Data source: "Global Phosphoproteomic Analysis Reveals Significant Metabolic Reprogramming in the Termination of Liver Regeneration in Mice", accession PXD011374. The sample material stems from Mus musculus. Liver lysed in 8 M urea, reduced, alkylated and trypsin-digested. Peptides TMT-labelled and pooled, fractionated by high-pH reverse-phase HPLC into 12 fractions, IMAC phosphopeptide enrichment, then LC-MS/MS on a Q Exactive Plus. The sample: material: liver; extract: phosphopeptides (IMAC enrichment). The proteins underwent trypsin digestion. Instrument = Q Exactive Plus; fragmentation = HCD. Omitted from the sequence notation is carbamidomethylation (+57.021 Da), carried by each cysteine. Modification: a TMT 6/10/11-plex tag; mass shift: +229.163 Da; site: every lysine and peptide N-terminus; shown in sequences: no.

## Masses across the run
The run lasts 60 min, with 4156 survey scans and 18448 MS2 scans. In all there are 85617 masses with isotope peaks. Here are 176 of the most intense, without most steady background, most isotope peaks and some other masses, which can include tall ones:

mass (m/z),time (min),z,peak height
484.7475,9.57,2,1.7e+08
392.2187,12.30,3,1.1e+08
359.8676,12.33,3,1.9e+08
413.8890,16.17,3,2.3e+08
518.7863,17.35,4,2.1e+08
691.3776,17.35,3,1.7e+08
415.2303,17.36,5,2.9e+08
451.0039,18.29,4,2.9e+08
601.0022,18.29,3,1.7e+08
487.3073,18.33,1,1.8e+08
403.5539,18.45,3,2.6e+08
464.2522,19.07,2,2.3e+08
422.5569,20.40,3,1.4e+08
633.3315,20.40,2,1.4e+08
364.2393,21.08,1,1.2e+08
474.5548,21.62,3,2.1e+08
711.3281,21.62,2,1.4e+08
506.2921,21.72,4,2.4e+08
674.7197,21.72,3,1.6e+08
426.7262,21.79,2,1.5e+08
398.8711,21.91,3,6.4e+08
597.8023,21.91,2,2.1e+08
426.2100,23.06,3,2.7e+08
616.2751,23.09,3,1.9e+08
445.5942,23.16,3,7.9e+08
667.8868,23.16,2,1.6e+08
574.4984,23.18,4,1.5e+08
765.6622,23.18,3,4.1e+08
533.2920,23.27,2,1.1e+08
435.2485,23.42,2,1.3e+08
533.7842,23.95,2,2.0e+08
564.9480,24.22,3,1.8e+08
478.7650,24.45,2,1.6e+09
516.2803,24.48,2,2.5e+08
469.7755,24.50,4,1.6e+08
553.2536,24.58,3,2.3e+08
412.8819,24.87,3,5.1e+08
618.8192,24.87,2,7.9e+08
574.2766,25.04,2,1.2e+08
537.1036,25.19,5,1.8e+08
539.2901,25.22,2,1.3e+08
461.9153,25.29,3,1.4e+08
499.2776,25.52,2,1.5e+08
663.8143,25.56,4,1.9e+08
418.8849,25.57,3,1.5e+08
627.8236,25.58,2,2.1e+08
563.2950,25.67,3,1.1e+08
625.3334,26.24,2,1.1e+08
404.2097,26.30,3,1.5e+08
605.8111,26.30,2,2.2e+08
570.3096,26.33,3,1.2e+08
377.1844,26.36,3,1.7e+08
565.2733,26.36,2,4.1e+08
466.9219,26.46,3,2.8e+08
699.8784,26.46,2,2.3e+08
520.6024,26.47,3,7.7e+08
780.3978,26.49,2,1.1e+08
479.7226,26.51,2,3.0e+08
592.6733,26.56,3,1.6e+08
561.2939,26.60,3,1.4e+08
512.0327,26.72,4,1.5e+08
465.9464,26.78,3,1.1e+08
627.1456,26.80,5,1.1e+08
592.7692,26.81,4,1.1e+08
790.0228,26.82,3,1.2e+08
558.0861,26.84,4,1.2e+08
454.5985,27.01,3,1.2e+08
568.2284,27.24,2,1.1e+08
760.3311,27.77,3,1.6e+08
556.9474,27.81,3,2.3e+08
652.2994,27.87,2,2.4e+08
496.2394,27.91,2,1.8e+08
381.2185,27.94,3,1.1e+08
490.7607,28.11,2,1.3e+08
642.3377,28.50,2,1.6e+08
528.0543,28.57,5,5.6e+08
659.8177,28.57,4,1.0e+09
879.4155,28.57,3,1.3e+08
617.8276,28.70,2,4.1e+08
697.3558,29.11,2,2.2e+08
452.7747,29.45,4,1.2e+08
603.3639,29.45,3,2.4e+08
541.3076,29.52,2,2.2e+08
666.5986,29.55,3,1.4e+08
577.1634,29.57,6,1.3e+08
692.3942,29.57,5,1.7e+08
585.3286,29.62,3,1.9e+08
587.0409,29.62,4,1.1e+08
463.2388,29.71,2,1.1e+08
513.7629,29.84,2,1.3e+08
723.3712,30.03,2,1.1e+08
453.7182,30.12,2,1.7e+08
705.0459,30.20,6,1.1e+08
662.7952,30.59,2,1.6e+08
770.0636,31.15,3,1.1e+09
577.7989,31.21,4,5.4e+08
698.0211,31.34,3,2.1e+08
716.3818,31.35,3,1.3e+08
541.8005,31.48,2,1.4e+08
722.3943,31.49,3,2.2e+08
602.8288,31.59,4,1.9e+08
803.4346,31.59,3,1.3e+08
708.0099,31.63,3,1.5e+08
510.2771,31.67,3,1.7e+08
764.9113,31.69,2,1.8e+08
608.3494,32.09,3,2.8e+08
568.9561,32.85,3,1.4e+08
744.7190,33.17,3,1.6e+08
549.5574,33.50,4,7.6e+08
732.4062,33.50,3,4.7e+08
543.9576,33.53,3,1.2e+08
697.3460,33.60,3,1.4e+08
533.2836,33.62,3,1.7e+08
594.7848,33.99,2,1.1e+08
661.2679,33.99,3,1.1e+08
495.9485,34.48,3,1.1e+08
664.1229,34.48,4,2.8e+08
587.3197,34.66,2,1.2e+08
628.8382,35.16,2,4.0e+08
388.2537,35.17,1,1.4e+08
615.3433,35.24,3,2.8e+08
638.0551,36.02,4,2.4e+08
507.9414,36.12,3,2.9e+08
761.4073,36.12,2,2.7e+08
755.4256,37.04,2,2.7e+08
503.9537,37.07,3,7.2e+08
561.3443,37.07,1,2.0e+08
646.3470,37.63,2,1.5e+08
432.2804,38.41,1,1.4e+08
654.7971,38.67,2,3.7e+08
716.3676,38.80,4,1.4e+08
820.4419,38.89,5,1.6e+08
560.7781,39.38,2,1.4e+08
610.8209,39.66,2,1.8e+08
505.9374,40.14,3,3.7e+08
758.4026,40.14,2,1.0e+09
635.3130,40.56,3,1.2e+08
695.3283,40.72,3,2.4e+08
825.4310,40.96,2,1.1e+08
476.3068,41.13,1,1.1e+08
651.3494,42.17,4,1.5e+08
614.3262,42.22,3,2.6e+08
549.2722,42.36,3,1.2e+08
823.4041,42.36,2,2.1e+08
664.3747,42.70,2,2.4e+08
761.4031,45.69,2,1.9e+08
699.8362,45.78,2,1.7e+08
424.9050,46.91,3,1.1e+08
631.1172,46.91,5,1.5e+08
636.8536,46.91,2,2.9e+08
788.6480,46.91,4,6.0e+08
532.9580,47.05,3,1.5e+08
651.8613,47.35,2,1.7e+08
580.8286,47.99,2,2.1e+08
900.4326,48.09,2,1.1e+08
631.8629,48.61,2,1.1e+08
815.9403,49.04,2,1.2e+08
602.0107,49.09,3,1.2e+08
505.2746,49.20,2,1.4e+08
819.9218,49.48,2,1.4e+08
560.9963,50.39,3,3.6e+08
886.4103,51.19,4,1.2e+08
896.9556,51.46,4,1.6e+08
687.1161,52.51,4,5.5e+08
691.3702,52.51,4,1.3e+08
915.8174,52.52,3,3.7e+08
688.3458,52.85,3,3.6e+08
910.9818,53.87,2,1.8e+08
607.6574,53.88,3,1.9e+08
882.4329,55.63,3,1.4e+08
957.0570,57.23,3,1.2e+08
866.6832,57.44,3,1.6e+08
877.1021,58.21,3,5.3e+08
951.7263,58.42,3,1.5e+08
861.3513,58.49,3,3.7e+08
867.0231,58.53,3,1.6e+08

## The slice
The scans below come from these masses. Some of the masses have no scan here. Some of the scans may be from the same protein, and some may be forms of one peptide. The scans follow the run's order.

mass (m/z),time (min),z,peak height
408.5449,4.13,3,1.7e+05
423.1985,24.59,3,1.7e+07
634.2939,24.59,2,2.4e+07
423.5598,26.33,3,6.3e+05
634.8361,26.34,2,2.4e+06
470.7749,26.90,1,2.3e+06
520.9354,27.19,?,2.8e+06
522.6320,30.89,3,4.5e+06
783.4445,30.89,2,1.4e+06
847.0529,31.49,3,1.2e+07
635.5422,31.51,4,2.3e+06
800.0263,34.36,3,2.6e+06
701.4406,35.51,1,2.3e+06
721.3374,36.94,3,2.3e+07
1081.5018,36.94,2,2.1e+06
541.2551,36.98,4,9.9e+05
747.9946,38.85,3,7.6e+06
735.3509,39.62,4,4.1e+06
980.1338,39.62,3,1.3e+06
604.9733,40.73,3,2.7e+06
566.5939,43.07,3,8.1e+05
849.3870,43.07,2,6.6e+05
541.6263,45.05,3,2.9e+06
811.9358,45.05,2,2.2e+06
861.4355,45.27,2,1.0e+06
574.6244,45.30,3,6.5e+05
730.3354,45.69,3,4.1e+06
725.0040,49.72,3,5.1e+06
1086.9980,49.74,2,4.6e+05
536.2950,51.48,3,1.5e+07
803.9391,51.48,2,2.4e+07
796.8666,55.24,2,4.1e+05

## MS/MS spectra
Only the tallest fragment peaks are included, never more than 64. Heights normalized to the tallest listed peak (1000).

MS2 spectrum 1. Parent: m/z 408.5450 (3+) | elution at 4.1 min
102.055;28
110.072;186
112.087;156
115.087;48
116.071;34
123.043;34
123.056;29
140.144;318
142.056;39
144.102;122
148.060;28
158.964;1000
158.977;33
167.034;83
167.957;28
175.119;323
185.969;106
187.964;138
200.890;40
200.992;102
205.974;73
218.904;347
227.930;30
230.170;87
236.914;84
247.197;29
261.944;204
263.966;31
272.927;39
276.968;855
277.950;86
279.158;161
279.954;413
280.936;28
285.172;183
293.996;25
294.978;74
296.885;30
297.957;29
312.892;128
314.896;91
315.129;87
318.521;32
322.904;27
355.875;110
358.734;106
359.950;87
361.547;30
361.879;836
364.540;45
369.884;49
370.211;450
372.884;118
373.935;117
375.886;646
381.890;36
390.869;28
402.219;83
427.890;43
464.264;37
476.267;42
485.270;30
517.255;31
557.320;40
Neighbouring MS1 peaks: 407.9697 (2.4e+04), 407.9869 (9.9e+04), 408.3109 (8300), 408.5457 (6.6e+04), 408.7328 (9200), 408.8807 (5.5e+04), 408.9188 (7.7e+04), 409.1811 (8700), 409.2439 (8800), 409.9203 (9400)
Marked peaks: none made
Ranking: unknown

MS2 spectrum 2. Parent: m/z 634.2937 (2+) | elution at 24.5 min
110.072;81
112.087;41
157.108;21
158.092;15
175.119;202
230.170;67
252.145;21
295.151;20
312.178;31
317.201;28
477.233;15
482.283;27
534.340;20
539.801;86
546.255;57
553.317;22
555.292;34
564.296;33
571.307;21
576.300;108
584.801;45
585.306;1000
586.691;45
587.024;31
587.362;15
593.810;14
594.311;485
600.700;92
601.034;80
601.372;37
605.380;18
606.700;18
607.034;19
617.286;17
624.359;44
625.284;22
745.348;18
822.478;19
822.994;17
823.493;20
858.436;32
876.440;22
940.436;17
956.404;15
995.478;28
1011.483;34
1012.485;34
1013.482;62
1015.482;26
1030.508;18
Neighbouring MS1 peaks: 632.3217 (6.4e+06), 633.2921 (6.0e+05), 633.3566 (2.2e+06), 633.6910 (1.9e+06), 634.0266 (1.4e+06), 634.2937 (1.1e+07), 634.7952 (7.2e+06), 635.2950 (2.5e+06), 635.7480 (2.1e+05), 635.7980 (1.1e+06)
Marked peaks: parent-H3PO4^2+ 585.306, y1 175.119, imm H 110.072, intact tag 230.170, b3-H3PO4 546.255, y6 624.359, imm R-NH3 112.087, b7-H3PO4 858.436, y2 312.178, b1 317.201, y4 482.283, y5 553.317, parent-H2O^2+ 625.284, y1-H2O 157.108, y2-NH3 295.151, b6-H3PO4 745.348, b4-H3PO4 617.286, y1-NH3 158.092, b2 477.233, b7 956.404
Ranking:
1. SCS[+79.9663]AAGLHR	very high
Source protein: 5'-AMP-activated protein kinase catalytic subunit alpha-2 (Prkaa2, Q8BRK8)

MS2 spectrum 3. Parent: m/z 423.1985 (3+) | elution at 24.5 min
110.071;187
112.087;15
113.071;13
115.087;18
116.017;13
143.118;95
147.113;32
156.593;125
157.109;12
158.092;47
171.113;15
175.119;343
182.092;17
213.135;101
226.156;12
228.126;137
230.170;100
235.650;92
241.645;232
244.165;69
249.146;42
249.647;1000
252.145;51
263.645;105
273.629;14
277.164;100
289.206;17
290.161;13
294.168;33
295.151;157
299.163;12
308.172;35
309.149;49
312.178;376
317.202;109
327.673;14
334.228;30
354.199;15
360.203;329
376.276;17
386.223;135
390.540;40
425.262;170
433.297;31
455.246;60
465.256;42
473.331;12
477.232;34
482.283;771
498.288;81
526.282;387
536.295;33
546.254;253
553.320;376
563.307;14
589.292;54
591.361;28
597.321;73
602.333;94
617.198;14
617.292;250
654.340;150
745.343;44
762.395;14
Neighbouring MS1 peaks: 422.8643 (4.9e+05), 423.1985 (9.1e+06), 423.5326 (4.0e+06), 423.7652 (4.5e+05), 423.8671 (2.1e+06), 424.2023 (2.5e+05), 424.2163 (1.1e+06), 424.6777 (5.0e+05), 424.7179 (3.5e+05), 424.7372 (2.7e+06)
Same neutral mass as scan 2, at another charge and at about the same time. Recurring here: scan 2's b1, b2, y1, y2, y4 and y5.
Marked peaks: y4 482.283, y2 312.178, y5 553.320, y1 175.119, b3-H3PO4 546.254, b4-H3PO4 617.292, y4^2+ 241.645, imm H 110.071, y3 425.262, y2-NH3 295.151, y2^2+ 156.593, b1 317.202, y3^2+ 213.135, y5^2+ 277.164, intact tag 230.170, internal GL-CO 143.118, y1-NH3 158.092, b6-H3PO4 745.343, y4-NH3 465.256, parent-H3PO4^3+ 390.540, internal GLH 308.172, b2 477.232, y2-H2O 294.168, y5-NH3 536.295, a1 289.206, internal GL 171.113, imm R-NH3 112.087, y1-H2O 157.109
Ranking:
1. SCS[+79.9663]AAGLHR	very high
Source protein: 5'-AMP-activated protein kinase catalytic subunit alpha-2 (Prkaa2, Q8BRK8)

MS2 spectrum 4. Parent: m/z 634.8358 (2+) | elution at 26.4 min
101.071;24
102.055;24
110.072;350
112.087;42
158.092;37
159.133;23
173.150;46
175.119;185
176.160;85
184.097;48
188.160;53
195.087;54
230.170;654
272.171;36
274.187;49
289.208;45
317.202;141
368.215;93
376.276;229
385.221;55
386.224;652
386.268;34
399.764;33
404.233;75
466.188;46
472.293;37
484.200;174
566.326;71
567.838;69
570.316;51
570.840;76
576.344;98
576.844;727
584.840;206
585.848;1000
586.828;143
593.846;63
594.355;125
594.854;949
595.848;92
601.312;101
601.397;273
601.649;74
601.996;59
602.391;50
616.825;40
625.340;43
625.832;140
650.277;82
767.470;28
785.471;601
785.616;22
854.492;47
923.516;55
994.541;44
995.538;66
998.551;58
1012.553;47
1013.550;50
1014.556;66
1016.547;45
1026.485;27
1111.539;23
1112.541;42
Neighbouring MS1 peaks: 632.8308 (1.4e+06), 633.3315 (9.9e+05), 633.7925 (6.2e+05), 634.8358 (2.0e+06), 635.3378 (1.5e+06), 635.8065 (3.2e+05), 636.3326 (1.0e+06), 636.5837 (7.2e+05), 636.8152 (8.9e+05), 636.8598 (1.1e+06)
Marked peaks: parent-H3PO4^2+ 585.848, intact tag 230.170, b2-H3PO4 386.224, y5 785.471, y1 376.276, b2 484.200, b1 317.202, parent-H2O^2+ 625.832, b4-H2O 650.277, y6-H3PO4 854.492, b2-H2O 466.188, a1 289.208, imm Q 101.071
Ranking:
1. SS[+79.9663]PSPQK	high
Source protein: AP-3 complex subunit delta-1 (Ap3d1, O54774)

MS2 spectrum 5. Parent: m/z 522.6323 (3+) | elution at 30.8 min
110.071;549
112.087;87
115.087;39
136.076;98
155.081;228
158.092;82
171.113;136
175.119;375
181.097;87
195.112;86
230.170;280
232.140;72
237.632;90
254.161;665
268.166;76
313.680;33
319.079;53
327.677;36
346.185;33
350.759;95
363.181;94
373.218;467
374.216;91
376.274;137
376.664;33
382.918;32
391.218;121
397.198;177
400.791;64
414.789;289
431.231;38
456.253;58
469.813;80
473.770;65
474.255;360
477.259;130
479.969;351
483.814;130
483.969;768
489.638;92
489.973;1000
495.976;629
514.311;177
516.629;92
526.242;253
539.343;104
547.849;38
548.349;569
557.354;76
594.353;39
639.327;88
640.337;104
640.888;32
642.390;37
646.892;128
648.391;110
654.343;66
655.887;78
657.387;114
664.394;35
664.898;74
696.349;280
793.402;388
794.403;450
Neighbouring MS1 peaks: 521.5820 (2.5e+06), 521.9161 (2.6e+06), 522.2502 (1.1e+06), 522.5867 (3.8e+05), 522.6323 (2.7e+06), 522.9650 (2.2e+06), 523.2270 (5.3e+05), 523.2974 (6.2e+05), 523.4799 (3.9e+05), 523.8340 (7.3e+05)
Marked peaks: parent-H3PO4^3+ 489.973, b6-H3PO4^2+ 548.349, y3 373.218, y1 175.119, b3^2+ 414.789, intact tag 230.170, y6-H3PO4 640.337, b2^2+ 350.759, parent-H2O^3+ 516.629, imm R-NH3 112.087, y1-NH3 158.092, y4-H3PO4 456.253
Ranking:
1. LKQPST[+79.9663]PTR	high
2. LKQPS[+79.9663]TPTR	very low
Too few site-determining ions to place the modification firmly.
Source protein: Dual specificity mitogen-activated protein kinase kinase 2 (Map2k2, Q63932)

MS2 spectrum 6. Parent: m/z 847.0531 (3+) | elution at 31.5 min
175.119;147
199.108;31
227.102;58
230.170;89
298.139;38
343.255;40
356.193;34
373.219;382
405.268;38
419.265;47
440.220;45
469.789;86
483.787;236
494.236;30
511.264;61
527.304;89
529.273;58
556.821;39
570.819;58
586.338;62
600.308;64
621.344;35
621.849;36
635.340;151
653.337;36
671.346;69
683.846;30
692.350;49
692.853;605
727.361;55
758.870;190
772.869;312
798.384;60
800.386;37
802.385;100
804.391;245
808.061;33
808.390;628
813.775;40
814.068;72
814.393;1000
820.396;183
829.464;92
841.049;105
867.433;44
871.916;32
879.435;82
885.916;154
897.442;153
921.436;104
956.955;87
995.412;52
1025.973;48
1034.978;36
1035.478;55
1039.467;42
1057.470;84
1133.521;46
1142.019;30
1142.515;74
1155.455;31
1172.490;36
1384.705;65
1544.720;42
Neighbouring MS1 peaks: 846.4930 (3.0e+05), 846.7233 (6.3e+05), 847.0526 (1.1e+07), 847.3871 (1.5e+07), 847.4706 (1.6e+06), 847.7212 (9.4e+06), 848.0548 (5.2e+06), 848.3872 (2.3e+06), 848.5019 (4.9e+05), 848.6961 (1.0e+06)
Marked peaks: parent-H3PO4^3+ 814.393, b8^2+ 692.853, y3 373.219, b9^2+ 772.869, b4^2+ 483.787, b11^2+ 885.916, y9-H3PO4 897.442, b7^2+ 635.340, y1 175.119, parent-H2O^3+ 841.049, b12^2+ 921.436, b5^2+ 527.304, intact tag 230.170, b13^2+ 956.955, y10-H3PO4 1057.470, y7-H3PO4 671.346, b8 1384.705, y6-H3PO4 600.308, y5-H3PO4 529.273, b6^2+ 570.819, internal PE 227.102, b15-H3PO4^2+ iso1 1035.478, y9 995.412, b3^2+ 419.265, b9 1544.720, internal PEA 298.139, y8-H3PO4 800.386, b15-H3PO4^2+ 1034.978, y11-H3PO4 1172.490, y3-NH3 356.193, internal PT 199.108, y10 1155.455, b8-H2O^2+ 683.846
Ranking:
1. KSYESSEDCPEAASS[+79.9663]PTR	high
2. KSYESSEDCPEAAS[+79.9663]SPTR	very low
Too few site-determining ions to place the modification firmly.
Source protein: RNA demethylase ALKBH5 (Alkbh5, Q3TSG4)

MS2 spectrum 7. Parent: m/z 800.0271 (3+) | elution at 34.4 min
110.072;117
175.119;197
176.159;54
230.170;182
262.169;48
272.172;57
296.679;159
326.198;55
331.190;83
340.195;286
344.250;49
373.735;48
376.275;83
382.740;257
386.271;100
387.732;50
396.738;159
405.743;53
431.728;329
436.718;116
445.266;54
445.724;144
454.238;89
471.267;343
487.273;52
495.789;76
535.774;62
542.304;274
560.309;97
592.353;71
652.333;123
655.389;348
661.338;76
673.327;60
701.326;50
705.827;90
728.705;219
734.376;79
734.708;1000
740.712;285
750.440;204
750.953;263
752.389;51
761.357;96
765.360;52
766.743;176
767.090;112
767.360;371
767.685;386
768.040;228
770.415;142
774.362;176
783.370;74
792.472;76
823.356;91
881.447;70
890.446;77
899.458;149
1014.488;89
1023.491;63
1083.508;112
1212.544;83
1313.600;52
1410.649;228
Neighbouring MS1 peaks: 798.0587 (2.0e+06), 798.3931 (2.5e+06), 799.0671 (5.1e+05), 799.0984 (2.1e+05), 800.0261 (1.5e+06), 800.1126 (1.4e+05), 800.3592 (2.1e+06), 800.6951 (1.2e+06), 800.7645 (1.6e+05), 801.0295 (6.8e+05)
Marked peaks: parent-H3PO4^3+ 767.360, y6 655.389, y4 471.267, b4-H3PO4^2+ 340.195, y5 542.304, y13-H3PO4 1410.649, y1 175.119, intact tag 230.170, b3-H3PO4^2+ 296.679, b5-H3PO4^2+ 396.738, y8 899.458, b5^2+ 445.724, y7 770.415, imm H 110.072, b5-H2O^2+ 436.718, y10-H3PO4 1083.508, b1 386.271, b8-H3PO4^2+ 560.309, b12-H3PO4^2+ 823.356, y13-H3PO4^2+ 705.827, y9 1014.488, y4-NH3 454.238, y11-H3PO4 1212.544, b5 890.446, b5-H3PO4 792.472, b7-H3PO4^2+ 495.789, b3-H3PO4 592.353, y8-H2O 881.447, b7-H2O^2+ 535.774, b6-H3PO4^2+ 445.266, y12-H3PO4 1313.600, b10-H3PO4^2+ 701.326, b2^2+ 262.169
Ranking:
1. RHS[+79.9663]SLPTES[+79.9663]DEDIAPAQR	very high
Source protein: AP-3 complex subunit delta-1 (Ap3d1, O54774)

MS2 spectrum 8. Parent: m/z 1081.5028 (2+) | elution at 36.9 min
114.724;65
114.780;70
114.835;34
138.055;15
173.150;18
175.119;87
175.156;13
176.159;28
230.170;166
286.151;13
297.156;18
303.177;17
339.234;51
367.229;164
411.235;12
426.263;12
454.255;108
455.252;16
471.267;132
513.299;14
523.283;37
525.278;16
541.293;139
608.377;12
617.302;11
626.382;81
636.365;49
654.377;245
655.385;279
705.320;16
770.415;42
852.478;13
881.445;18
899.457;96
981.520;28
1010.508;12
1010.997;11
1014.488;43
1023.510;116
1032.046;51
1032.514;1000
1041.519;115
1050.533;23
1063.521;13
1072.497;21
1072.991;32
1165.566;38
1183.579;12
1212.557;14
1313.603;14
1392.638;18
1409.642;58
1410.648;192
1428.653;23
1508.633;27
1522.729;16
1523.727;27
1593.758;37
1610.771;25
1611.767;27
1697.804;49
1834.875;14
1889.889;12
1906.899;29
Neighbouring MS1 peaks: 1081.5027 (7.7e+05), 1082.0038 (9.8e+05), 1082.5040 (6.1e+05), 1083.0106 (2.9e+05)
Relative to scan 7, this peptide measures about 236.07 Da lighter. Recurring here: that scan's y1, y4, y6, y7, y8 and y9. Moved by the same mass: scan 7's b5 to 654.377 (b4 here).
Marked peaks: parent-H3PO4^2+ 1032.514, y6 655.385, b4 654.377, y13-H3PO4 1410.648, intact tag 230.170, b1 367.229, b3 541.293, y4 471.267, y8 899.457, y1 175.119, a4 626.382, b11-H3PO4 1409.642, a1 339.234, b4-H2O 636.365, y16-H3PO4 1697.804, y9 1014.488, y7 770.415, b9-H3PO4 1165.566, b13-H3PO4 1593.758, b3-H2O 523.283, parent-NH3^2+ 1072.991, b7 981.520, y13 1508.633, y14-H3PO4 1523.727, y15-H3PO4 iso1 1611.767, y15-H3PO4 1610.771, b8-H3PO4 1050.533, parent-H2O^2+ 1072.497, internal PAQ 297.156, y8-H2O 881.445, y2 303.177, y5-NH3 525.278, b11-H3PO4^2+ 705.320, b12-H3PO4 1522.729, a3 513.299, y12-H3PO4 1313.603, y11-H3PO4 1212.557, b6 852.478, y2-NH3 286.151, a2 426.263
Ranking:
1. HSSLPTES[+79.9663]DEDIAPAQR	very high
Source protein: AP-3 complex subunit delta-1 (Ap3d1, O54774)

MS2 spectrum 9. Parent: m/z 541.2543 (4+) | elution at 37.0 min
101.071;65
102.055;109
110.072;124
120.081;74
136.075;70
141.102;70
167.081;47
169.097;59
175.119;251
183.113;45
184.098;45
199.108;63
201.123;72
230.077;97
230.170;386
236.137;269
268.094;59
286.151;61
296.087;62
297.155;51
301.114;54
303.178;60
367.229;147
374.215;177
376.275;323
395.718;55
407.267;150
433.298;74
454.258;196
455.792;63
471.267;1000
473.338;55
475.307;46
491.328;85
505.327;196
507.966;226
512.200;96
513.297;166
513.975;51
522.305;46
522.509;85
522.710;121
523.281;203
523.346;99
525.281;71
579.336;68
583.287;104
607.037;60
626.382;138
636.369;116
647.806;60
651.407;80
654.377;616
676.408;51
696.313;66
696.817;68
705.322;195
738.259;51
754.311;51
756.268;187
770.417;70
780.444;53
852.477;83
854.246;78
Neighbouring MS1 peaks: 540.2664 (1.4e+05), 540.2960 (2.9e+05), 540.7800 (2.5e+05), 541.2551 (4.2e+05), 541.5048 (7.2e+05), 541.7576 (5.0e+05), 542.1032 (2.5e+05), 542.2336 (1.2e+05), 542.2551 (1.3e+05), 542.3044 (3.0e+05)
The same neutral mass as scan 8, at another charge and at about the same time. Recurring here: that scan's b1, b4, b6, y1, y2, y4 and y7.
Marked peaks: y4 471.267, b4 654.377, intact tag 230.170, y4^2+ 236.137, y1 175.119, b3-H2O 523.281, b2 454.258, b11-H3PO4^2+ 705.322, y3 374.215, a3 513.297, b1 367.229, a4 626.382, imm H 110.072, b4-H2O 636.369, imm E 102.055, b9-H3PO4^2+ 583.287, b6 852.477, internal SL 201.123, y5-NH3 525.281, y7 770.417, internal AP-CO 141.102, imm Q 101.071, internal PT 199.108, y2-NH3 286.151, y2 303.178, b10-H3PO4^2+ 647.806, internal AP 169.097, b11^2+ 754.311, internal PAQ 297.155, internal SL-H2O 183.113
Ranking:
1. HSSLPTES[+79.9663]DEDIAPAQR	high
2. HSSLPT[+79.9663]ESDEDIAPAQR	very low
Too few site-determining ions to place the modification firmly.
Source protein: AP-3 complex subunit delta-1 (Ap3d1, O54774)

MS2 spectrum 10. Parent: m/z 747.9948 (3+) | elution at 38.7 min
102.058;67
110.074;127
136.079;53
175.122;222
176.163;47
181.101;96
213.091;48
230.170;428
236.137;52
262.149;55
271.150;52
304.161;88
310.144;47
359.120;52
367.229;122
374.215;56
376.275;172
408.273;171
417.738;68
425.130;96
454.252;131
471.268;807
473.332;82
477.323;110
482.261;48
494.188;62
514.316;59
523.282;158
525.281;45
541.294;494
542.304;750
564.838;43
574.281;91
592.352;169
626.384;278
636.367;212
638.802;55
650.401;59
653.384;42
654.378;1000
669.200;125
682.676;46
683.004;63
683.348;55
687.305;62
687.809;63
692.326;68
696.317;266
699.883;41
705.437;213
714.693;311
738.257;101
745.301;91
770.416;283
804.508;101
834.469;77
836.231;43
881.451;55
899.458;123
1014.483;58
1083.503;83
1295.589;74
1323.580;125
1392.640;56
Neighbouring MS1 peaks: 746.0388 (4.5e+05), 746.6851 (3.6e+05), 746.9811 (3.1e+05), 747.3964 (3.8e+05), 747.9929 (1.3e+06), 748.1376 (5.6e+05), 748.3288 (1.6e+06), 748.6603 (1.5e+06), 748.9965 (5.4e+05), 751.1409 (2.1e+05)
Compared with scan 8, the neutral mass is about 79.97 Da heavier. Shared peaks include scan 8's b1, b3, b4, y4, y7, y8 and y9.
Marked peaks: b4 654.378, y4 471.268, y5 542.304, b3 541.294, intact tag 230.170, y7 770.416, a4 626.384, b4-H2O 636.367, b3-H2O 523.282, y8 899.458, b1 367.229, b11-H3PO4^2+ 745.301, y10-H3PO4 1083.503, b6-H3PO4 834.469, b6-H3PO4^2+ 417.738, y9 1014.483, y3 374.215, y8-H2O 881.451, y4^2+ 236.137, b3^2+ 271.150, b7-H3PO4^2+ 482.261, y5-NH3 525.281
Ranking:
1. HSSLPT[+79.9663]ES[+79.9663]DEDIAPAQR	very high
Source protein: AP-3 complex subunit delta-1 (Ap3d1, O54774)

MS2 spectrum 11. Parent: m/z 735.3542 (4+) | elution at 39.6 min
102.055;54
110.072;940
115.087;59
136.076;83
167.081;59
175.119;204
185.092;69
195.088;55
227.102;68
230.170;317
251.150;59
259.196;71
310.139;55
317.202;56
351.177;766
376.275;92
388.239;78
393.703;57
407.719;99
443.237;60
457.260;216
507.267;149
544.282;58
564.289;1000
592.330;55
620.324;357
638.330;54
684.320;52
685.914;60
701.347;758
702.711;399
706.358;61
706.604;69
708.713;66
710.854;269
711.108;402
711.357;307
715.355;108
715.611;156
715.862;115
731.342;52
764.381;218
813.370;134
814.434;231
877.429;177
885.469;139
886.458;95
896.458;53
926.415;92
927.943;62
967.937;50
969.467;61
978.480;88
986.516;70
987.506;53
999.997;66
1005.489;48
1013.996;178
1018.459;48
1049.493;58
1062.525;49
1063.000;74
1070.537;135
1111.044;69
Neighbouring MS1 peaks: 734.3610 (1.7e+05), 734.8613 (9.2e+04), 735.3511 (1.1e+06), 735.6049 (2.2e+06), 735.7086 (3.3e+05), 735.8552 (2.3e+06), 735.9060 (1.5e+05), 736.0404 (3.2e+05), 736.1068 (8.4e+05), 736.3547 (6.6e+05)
Marked peaks: y5 564.289, imm H 110.072, y6^2+ 351.177, y6 701.347, parent-H3PO4^4+ iso1 711.108, b4-H3PO4 620.324, intact tag 230.170, parent-H3PO4^4+ iso2 711.357, parent-H3PO4^4+ 710.854, y7 814.434, b13-H3PO4^2+ 764.381, b3-H3PO4 457.260, y1 175.119, b18-H3PO4^2+ 1013.996, b15-H3PO4^2+ 877.429, y4 507.267, y8 885.469, y10-NH3 1070.537, b13^2+ 813.370, y7^2+ 407.719, b15^2+ 926.415, b17-H3PO4^2+ 978.480, imm Y 136.076, b2 388.239, y9 986.516, y21^2+ 1111.044, internal PE 227.102, y8^2+ 443.237, internal LH 251.150, y10^2+ 544.282, b8-H3PO4 1049.493, b1 317.202, internal HG 195.088, imm E 102.055, y17^2+ 896.458, y6-NH3 684.320, b16-H2O^2+ 967.937, y20^2+ 1062.525, b17-H2O^2+ 1018.459
Ranking:
1. SAS[+79.9663]YPCATPRPGAPETTALHGGFQR	high
2. SASYPCAT[+79.9663]PRPGAPETTALHGGFQR	very low
Too few site-determining ions to place the modification firmly.
Source protein: Autophagy-related protein 9A (Atg9a, Q68FE2)

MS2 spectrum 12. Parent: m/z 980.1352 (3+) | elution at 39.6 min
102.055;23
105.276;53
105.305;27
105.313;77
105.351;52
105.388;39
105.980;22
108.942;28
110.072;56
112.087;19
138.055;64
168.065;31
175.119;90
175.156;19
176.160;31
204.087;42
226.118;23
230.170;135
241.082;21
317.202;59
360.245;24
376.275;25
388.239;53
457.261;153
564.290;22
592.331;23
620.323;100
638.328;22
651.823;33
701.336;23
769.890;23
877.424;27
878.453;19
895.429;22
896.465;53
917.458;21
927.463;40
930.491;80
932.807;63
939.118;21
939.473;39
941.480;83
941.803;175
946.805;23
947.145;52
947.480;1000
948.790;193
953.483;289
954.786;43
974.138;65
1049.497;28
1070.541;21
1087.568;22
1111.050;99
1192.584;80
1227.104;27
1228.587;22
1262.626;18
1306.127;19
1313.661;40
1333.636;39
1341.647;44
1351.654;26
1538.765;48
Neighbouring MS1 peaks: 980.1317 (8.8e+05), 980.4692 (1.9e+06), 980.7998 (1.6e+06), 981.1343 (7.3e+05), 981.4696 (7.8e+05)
The same neutral mass as scan 11, at another charge and at about the same time. The peaks in common include that scan's b1, b2, y1, y5, y17^2+ and y21^2+.
Marked peaks: parent-H3PO4^3+ 947.480, b3-H3PO4 457.261, intact tag 230.170, b4-H3PO4 620.323, y21^2+ 1111.050, y1 175.119, y22^2+ 1192.584, parent-H2O^3+ 974.138, b1 317.202, imm H 110.072, y17^2+ 896.465, b2 388.239, y15 1538.765, y12 1313.661, b10-H3PO4^2+ 651.823, b8-H3PO4 1049.497, y23-H3PO4^2+ 1227.104, a2 360.245, imm E 102.055, y15^2+ 769.890, internal PGA 226.118, y5 564.290, y10 1087.568, y10-NH3 1070.541, imm R-NH3 112.087
Ranking:
1. SAS[+79.9663]YPCATPRPGAPETTALHGGFQR	high
Source protein: Autophagy-related protein 9A (Atg9a, Q68FE2)

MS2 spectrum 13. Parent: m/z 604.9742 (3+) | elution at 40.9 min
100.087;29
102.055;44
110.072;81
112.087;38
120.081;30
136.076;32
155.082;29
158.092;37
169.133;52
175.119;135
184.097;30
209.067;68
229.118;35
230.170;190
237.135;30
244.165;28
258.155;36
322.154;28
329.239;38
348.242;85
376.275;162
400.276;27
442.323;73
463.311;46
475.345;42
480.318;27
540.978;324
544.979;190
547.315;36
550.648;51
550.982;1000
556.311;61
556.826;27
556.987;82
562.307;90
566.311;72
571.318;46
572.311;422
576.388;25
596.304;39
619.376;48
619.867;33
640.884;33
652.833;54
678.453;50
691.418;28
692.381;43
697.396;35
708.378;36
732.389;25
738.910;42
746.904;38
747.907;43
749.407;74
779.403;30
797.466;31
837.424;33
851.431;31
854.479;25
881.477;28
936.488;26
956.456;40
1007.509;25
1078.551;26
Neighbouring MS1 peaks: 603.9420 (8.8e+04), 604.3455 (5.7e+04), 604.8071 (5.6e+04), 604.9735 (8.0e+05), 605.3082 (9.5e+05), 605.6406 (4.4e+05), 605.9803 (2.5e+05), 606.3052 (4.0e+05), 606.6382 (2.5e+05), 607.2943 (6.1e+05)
Marked peaks: parent-H3PO4^3+ 572.311, intact tag 230.170, y1 175.119, b4^2+ 348.242, b2 442.323, b4-NH3 678.453, b1 329.239, imm R-NH3 112.087, y1-NH3 158.092, y2-CH4SO 258.155, b12-H3PO4^2+ 697.396, y2 322.154
Ranking:
1. VIPRPVMAGSSS[+79.9663]M[+15.9949]R	very low
2. VIPRPVMAGSS[+79.9663]SM[+15.9949]R	very low
3. VIPRPVMAGS[+79.9663]SSM[+15.9949]R	very low
Too few site-determining ions to place the modification firmly.
Source protein: von Willebrand factor A domain-containing protein 5A (Vwa5a, Q99KC8)

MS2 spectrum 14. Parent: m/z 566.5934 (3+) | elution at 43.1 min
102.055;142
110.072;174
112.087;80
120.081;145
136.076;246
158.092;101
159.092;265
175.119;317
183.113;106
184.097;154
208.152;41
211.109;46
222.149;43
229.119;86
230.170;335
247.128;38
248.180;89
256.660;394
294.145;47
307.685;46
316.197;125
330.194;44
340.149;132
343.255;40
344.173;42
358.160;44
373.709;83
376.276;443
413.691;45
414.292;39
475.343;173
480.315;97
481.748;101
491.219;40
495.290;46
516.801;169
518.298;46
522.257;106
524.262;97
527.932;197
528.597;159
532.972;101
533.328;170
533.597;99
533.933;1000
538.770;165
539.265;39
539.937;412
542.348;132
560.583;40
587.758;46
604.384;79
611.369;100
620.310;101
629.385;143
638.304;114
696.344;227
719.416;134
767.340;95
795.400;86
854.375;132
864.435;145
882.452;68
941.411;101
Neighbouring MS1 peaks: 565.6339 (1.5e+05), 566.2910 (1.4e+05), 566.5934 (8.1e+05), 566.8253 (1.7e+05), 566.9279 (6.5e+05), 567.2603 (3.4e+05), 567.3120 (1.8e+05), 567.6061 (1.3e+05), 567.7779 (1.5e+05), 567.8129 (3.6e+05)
Marked peaks: parent-H3PO4^3+ 533.933, b3-H3PO4^2+ 256.660, intact tag 230.170, y1 175.119, imm W 159.092, imm Y 136.076, b8-H3PO4^2+ 538.770, imm F 120.081, imm E 102.055, y6 854.375, y4 638.304, y1-NH3 158.092, b7-H3PO4^2+ 481.748, y7 941.411, y3 524.262, y5 767.340, b5-H3PO4^2+ 373.709, imm R-NH3 112.087, b8^2+ 587.758, b5-H2O^2+ 413.691, b4-H3PO4^2+ 330.194, b2^2+ 222.149, y2-NH3 344.173, parent-H2O^3+ 560.583
Ranking:
1. RGS[+79.9663]FSSENYWR	very high
Source protein: RNA demethylase ALKBH5 (Alkbh5, Q3TSG4)

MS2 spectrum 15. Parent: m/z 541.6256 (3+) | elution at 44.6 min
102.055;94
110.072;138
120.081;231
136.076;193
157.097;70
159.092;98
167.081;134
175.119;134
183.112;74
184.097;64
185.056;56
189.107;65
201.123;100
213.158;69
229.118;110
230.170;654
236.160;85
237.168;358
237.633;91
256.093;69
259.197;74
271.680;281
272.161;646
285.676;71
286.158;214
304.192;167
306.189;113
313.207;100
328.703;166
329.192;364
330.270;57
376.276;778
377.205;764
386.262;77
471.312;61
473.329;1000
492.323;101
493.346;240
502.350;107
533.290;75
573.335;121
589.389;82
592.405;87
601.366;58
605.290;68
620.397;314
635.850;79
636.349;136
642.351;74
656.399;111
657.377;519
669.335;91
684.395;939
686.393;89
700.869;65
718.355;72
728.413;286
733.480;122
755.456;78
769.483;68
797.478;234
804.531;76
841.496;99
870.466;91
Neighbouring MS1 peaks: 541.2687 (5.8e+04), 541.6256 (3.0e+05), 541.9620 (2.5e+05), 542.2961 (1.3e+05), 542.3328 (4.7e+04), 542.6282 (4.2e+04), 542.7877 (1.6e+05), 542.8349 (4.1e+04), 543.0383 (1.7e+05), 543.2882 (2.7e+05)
Marked peaks: y2 473.329, b4 684.395, y1 376.276, b1 377.205, intact tag 230.170, y4-H3PO4 657.377, y4-H3PO4^2+ 329.192, y2^2+ 237.168, b4-CH4SO 620.397, y5-H3PO4 728.413, y3-H3PO4^2+ 271.680, b5 797.478, b5-CH4SO 733.480, a4 656.399, y6-H3PO4 841.496, a5 769.483
Ranking:
1. M[+15.9949]PPLIADS[+79.9663]PK	very high
Source protein: 5'-AMP-activated protein kinase catalytic subunit alpha-2 (Prkaa2, Q8BRK8)

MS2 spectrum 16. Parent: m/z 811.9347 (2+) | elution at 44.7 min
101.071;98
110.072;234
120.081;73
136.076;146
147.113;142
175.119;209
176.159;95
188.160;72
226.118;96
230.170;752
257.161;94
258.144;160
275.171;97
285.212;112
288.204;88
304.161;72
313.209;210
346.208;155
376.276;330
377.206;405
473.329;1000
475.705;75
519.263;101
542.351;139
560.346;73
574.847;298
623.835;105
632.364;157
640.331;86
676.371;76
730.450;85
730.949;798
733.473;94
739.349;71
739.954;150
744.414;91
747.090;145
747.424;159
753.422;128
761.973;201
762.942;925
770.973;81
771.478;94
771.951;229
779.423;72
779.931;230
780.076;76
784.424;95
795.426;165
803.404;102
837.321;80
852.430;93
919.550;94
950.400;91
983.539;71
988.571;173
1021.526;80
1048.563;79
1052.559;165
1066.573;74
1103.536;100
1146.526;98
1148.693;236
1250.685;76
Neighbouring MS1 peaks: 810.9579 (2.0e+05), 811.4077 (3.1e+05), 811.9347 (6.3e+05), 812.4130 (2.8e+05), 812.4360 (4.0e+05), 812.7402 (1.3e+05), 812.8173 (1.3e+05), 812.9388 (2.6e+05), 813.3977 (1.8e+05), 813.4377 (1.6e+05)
The same neutral mass as scan 15, in a different charge state and at about the same time. Shared peaks include that scan's b1, y1 and y2.
Marked peaks: y2 473.329, parent-H3PO4^2+ 762.942, intact tag 230.170, b1 377.206, y1 376.276, y9-H3PO4^2+ 574.847, y9-H3PO4 1148.693, parent-CH4SO^2+ 779.931, y7 1052.559, y3-H3PO4 542.351, y9^2+ 623.835, b7-CH4SO 919.550, y3 640.331, b7 983.539
Ranking:
1. M[+15.9949]PPLIADS[+79.9663]PK	very high
Source protein: 5'-AMP-activated protein kinase catalytic subunit alpha-2 (Prkaa2, Q8BRK8)

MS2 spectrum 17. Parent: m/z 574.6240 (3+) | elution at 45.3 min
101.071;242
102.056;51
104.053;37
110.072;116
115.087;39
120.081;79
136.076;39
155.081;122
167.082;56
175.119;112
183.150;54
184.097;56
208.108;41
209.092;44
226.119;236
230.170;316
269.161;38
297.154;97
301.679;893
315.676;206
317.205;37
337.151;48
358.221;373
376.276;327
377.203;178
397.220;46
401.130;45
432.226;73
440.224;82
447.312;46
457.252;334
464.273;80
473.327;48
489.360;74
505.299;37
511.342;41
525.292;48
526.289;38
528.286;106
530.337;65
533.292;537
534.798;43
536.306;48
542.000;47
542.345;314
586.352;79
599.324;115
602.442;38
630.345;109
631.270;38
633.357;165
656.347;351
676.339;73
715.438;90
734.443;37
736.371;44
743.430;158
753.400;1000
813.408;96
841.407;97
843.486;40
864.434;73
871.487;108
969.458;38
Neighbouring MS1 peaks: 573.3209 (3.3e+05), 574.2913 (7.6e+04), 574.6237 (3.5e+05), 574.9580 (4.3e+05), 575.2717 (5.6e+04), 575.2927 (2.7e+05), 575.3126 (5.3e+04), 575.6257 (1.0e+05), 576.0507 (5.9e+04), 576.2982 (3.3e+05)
Marked peaks: y8 753.400, b3-H3PO4 533.292, y7 656.347, y4 457.252, intact tag 230.170, imm Q 101.071, internal QP 226.119, y8^2+ 377.203, b5-H3PO4 743.430, internal PG 155.081, y6 599.324, y1 175.119, b4-H3PO4 630.345, b6-H3PO4 871.487, y5 528.286, internal APQ 297.154, b5 841.407, a5 813.408, y4-NH3 440.224, b2 464.273, imm F 120.081, y9-NH3 864.434, y8-NH3 736.371, b6 969.458, b3 631.270, b1 317.205
Ranking:
1. SFS[+79.9663]PLQPGAAPQGR	very high
Source protein: Autophagy-related protein 9A (Atg9a, Q68FE2)

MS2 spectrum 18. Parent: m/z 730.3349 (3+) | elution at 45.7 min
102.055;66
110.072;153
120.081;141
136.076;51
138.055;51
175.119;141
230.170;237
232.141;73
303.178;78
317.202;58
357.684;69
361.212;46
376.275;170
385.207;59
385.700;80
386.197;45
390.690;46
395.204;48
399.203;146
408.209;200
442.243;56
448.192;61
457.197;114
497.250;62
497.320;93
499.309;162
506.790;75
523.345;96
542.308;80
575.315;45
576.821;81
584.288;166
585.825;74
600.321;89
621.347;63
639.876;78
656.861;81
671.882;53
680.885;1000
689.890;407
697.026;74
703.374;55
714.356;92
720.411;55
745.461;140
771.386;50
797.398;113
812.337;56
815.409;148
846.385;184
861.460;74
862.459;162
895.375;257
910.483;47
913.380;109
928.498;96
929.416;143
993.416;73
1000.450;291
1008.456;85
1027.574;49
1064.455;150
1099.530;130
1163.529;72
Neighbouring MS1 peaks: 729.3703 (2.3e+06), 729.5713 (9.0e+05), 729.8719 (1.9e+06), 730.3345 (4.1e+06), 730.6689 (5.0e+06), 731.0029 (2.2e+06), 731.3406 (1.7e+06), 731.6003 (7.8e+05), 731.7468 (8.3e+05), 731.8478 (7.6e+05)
Marked peaks: b6-H2O 895.375, intact tag 230.170, y8 846.385, y6 584.288, imm H 110.072, y10 1064.455, b6-H3PO4 815.409, y9-CH4SO 929.416, imm F 120.081, y1 175.119, y11-CH4SO 1099.530, b6 913.380, b7-H3PO4 928.498, b5-H3PO4 714.356, b4-H3PO4 600.321, b7-H2O 1008.456, y3 303.178, y9 993.416, y2 232.141, y11 1163.529, y5 497.250, b1 317.202, b5 812.337, b8-H3PO4 1027.574
Ranking:
1. SVS[+79.9663]DNTLVAM[+15.9949]DFSGHAGR	high
Source protein: Growth factor receptor-bound protein 7 (Grb7, Q03160)

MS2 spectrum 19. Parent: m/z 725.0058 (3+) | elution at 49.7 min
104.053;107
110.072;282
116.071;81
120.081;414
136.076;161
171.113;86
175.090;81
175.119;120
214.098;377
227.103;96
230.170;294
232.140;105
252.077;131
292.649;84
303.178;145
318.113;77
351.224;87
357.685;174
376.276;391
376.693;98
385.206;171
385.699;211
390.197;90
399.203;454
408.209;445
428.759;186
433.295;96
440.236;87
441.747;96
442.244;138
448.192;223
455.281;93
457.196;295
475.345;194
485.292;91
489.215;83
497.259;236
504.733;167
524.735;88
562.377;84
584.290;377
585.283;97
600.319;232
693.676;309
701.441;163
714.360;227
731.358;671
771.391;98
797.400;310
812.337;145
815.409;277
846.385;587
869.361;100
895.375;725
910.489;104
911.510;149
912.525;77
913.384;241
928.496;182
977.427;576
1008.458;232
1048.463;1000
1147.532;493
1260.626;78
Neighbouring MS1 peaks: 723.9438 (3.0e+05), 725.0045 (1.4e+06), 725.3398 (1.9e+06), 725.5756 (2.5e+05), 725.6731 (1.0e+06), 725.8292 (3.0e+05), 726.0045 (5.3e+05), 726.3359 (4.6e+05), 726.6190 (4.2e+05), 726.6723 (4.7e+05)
Relative to scan 18, this peptide measures about 15.99 Da lighter. The peaks in common include scan 18's b5, b6, y1, y2, y3, y5, y6 and y8. Moved by the same mass: scan 18's y9 to 977.427, y10 to 1048.463, y11 to 1147.532.
Marked peaks: y10 1048.463, b6-H2O 895.375, y7 731.358, y8 846.385, y9 977.427, y11 1147.532, imm F 120.081, y6 584.290, intact tag 230.170, imm H 110.072, b6-H3PO4 815.409, b6 913.384, y5 497.259, b7-H2O 1008.458, b4-H3PO4 600.319, b5-H3PO4 714.360, b7-H3PO4 928.496, y3 303.178, b5 812.337, y1 175.119, imm M 104.053, y2 232.140, b3-H3PO4 485.292, y10^2+ 524.735, y4 440.236, internal VA 171.113, y6^2+ 292.649, y9^2+ 489.215, y12 1260.626, internal AMD 318.113
Ranking:
1. SVS[+79.9663]DNTLVAMDFSGHAGR	low
2. S[+79.9663]VSDNTLVAMDFSGHAGR	low
Too few site-determining ions to place the modification firmly.
Source protein: Growth factor receptor-bound protein 7 (Grb7, Q03160)

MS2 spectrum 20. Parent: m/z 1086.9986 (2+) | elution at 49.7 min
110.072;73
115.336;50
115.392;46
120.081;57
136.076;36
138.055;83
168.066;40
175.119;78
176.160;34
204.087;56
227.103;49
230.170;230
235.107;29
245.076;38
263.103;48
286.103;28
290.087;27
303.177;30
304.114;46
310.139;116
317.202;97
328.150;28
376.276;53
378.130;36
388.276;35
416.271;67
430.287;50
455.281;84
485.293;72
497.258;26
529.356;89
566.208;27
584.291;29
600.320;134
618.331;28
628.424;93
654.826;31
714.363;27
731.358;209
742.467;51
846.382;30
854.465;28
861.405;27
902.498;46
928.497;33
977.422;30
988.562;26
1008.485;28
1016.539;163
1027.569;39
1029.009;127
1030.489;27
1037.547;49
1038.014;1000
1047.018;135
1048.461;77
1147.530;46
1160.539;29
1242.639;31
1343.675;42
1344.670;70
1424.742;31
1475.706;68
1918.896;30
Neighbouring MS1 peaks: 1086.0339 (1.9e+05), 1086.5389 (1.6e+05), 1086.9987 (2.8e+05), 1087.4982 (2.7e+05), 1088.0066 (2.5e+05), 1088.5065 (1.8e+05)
Relative to scan 18, this peptide measures about 16.00 Da lighter. Shared peaks include scan 18's b1, y1, y3, y5, y6 and y8. Moved by the same mass: that scan's y9 to 977.422, y10 to 1048.461, y11 to 1147.530.
Marked peaks: parent-H3PO4^2+ 1038.014, intact tag 230.170, y7 731.358, b4-H3PO4 600.320, b1 317.202, y1 175.119, y10 1048.461, imm H 110.072, b3-H3PO4 485.293, b11-H3PO4 1344.670, y14 1475.706, b2 416.271, imm F 120.081, internal DF 263.103, y11 1147.530, b8-H3PO4 1027.569, a2 388.276, b7-H3PO4 928.497, y3 303.177, y9 977.422, y8 846.382, y6 584.291, internal FS 235.107, b5-H3PO4 714.363, y5 497.258
Ranking:
1. SVS[+79.9663]DNTLVAMDFSGHAGR	very high
Source protein: Growth factor receptor-bound protein 7 (Grb7, Q03160)

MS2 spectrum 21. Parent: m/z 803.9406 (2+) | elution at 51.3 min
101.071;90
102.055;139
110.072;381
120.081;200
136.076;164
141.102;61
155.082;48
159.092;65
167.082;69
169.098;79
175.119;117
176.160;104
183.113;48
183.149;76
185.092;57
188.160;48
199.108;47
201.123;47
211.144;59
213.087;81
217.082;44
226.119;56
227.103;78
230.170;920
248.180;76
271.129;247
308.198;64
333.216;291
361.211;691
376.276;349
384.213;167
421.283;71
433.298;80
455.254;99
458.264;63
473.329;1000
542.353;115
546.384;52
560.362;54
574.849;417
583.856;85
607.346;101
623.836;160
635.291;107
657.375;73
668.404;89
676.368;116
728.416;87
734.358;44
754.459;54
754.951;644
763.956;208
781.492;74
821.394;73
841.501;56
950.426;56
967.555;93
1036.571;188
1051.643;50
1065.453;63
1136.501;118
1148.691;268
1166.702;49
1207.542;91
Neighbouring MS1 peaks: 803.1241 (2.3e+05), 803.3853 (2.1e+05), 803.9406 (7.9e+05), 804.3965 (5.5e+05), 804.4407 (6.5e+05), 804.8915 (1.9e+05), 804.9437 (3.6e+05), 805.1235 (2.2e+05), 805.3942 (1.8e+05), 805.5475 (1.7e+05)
Compared with scan 16, the neutral mass is about 15.99 Da lighter. The peaks in common include that scan's y1, y2 and y9^2+. Moved by the same mass: scan 16's b1 to 361.211, b7 to 967.555.
Marked peaks: y2 473.329, intact tag 230.170, b1 361.211, parent-H3PO4^2+ 754.951, y9-H3PO4^2+ 574.849, y1 376.276, a1 333.216, y9-H3PO4 1148.691, b8-H3PO4 1036.571, y9^2+ 623.836, y3-H3PO4 542.353, internal PPLIAD 607.346, b7 967.555, b4 668.404, y5-H3PO4 728.416, internal PL-CO 183.149, b5 781.492, y4-H3PO4 657.375, internal PPLI 421.283, internal PPL 308.198, b2 458.264, internal PL 211.144, y6-H3PO4 841.501, y8-H3PO4 1051.643
Ranking:
1. MPPLIADS[+79.9663]PK	very high
Source protein: 5'-AMP-activated protein kinase catalytic subunit alpha-2 (Prkaa2, Q8BRK8)

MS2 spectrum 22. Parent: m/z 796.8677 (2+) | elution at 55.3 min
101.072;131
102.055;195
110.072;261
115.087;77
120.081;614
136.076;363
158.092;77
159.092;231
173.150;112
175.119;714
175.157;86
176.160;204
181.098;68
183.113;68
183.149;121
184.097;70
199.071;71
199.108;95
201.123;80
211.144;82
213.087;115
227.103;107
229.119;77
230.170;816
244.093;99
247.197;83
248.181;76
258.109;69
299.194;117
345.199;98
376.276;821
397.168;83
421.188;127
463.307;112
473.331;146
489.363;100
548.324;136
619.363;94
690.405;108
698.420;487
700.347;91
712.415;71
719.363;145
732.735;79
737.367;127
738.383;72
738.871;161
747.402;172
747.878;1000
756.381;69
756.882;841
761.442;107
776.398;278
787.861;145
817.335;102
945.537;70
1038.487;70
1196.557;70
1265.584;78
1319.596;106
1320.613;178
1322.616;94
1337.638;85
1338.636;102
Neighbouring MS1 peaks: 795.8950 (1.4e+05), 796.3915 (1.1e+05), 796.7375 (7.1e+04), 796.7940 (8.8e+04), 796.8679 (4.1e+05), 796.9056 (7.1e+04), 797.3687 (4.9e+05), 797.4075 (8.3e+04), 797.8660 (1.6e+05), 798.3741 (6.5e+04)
Marked peaks: parent-H3PO4^2+ 747.878, intact tag 230.170, y1 175.119, imm F 120.081, y6 776.398, imm E 102.055, parent-H2O^2+ 787.861, b5-H3PO4 719.363, y3 421.188, b5 817.335, b1 397.168, y1-NH3 158.092, y10 1196.557, y8 1038.487
Ranking:
1. S[+79.9663]GTFDLLEMDR	very high
Source protein: 4'-phosphopantetheine phosphatase (Pank4, Q80YV4)

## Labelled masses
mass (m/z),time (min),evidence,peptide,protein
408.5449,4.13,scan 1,unknown,-
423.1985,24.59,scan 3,SCS[+79.9663]AAGLHR,Prkaa2
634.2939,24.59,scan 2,SCS[+79.9663]AAGLHR,Prkaa2
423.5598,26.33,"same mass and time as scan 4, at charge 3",SS[+79.9663]PSPQK,Ap3d1
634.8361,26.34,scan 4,SS[+79.9663]PSPQK,Ap3d1
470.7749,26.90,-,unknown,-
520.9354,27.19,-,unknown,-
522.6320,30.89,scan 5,LKQPST[+79.9663]PTR (site uncertain),Map2k2
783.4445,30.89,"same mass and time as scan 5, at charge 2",LKQPST[+79.9663]PTR (site uncertain),Map2k2
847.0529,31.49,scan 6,KSYESSEDCPEAASS[+79.9663]PTR (site uncertain),Alkbh5
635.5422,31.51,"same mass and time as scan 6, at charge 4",KSYESSEDCPEAASS[+79.9663]PTR (site uncertain),Alkbh5
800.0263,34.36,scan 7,RHS[+79.9663]SLPTES[+79.9663]DEDIAPAQR,Ap3d1
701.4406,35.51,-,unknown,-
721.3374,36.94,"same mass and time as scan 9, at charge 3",HSSLPTES[+79.9663]DEDIAPAQR (site uncertain),Ap3d1
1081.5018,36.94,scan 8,HSSLPTES[+79.9663]DEDIAPAQR,Ap3d1
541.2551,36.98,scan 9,HSSLPTES[+79.9663]DEDIAPAQR (site uncertain),Ap3d1
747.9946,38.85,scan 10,HSSLPT[+79.9663]ES[+79.9663]DEDIAPAQR,Ap3d1
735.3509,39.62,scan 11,SAS[+79.9663]YPCATPRPGAPETTALHGGFQR (site uncertain),Atg9a
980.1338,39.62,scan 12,SAS[+79.9663]YPCATPRPGAPETTALHGGFQR,Atg9a
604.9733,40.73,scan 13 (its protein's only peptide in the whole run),VIPRPVMAGSSS[+79.9663]M[+15.9949]R (site uncertain),Vwa5a (rests on one peptide)
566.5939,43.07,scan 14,RGS[+79.9663]FSSENYWR,Alkbh5
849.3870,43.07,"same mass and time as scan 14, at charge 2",RGS[+79.9663]FSSENYWR,Alkbh5
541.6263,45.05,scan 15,M[+15.9949]PPLIADS[+79.9663]PK,Prkaa2
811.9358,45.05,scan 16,M[+15.9949]PPLIADS[+79.9663]PK,Prkaa2
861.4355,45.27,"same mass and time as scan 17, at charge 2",SFS[+79.9663]PLQPGAAPQGR,Atg9a
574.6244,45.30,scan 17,SFS[+79.9663]PLQPGAAPQGR,Atg9a
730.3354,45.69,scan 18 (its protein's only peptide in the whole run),SVS[+79.9663]DNTLVAM[+15.9949]DFSGHAGR,Grb7 (rests on one peptide)
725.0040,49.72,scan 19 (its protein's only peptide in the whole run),SVS[+79.9663]DNTLVAMDFSGHAGR (site uncertain),Grb7 (rests on one peptide)
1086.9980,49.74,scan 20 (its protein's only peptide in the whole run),SVS[+79.9663]DNTLVAMDFSGHAGR,Grb7 (rests on one peptide)
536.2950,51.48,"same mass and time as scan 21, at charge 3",MPPLIADS[+79.9663]PK,Prkaa2
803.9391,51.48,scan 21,MPPLIADS[+79.9663]PK,Prkaa2
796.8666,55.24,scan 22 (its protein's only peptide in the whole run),S[+79.9663]GTFDLLEMDR,Pank4 (rests on one peptide)

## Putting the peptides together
- Scans 2, 3, 15, 16 and 21: 2 peptides of 5'-AMP-activated protein kinase catalytic subunit alpha-2 (Prkaa2, Q8BRK8). These scans cover residues 370-379 and 489-497 of its 552 residues.
- Scans 4, 7, 8, 9 and 10: 3 peptides of AP-3 complex subunit delta-1 (Ap3d1, O54774). These scans cover residues 685-691 and 752-769 of its 1199 residues.
- Scans 6 and 14: 2 peptides of RNA demethylase ALKBH5 (Alkbh5, Q3TSG4). These scans cover residues 360-388 of its 395 residues.
- Scans 11, 12 and 17: 2 peptides of Autophagy-related protein 9A (Atg9a, Q68FE2). These scans cover residues 654-667 and 759-783 of its 839 residues.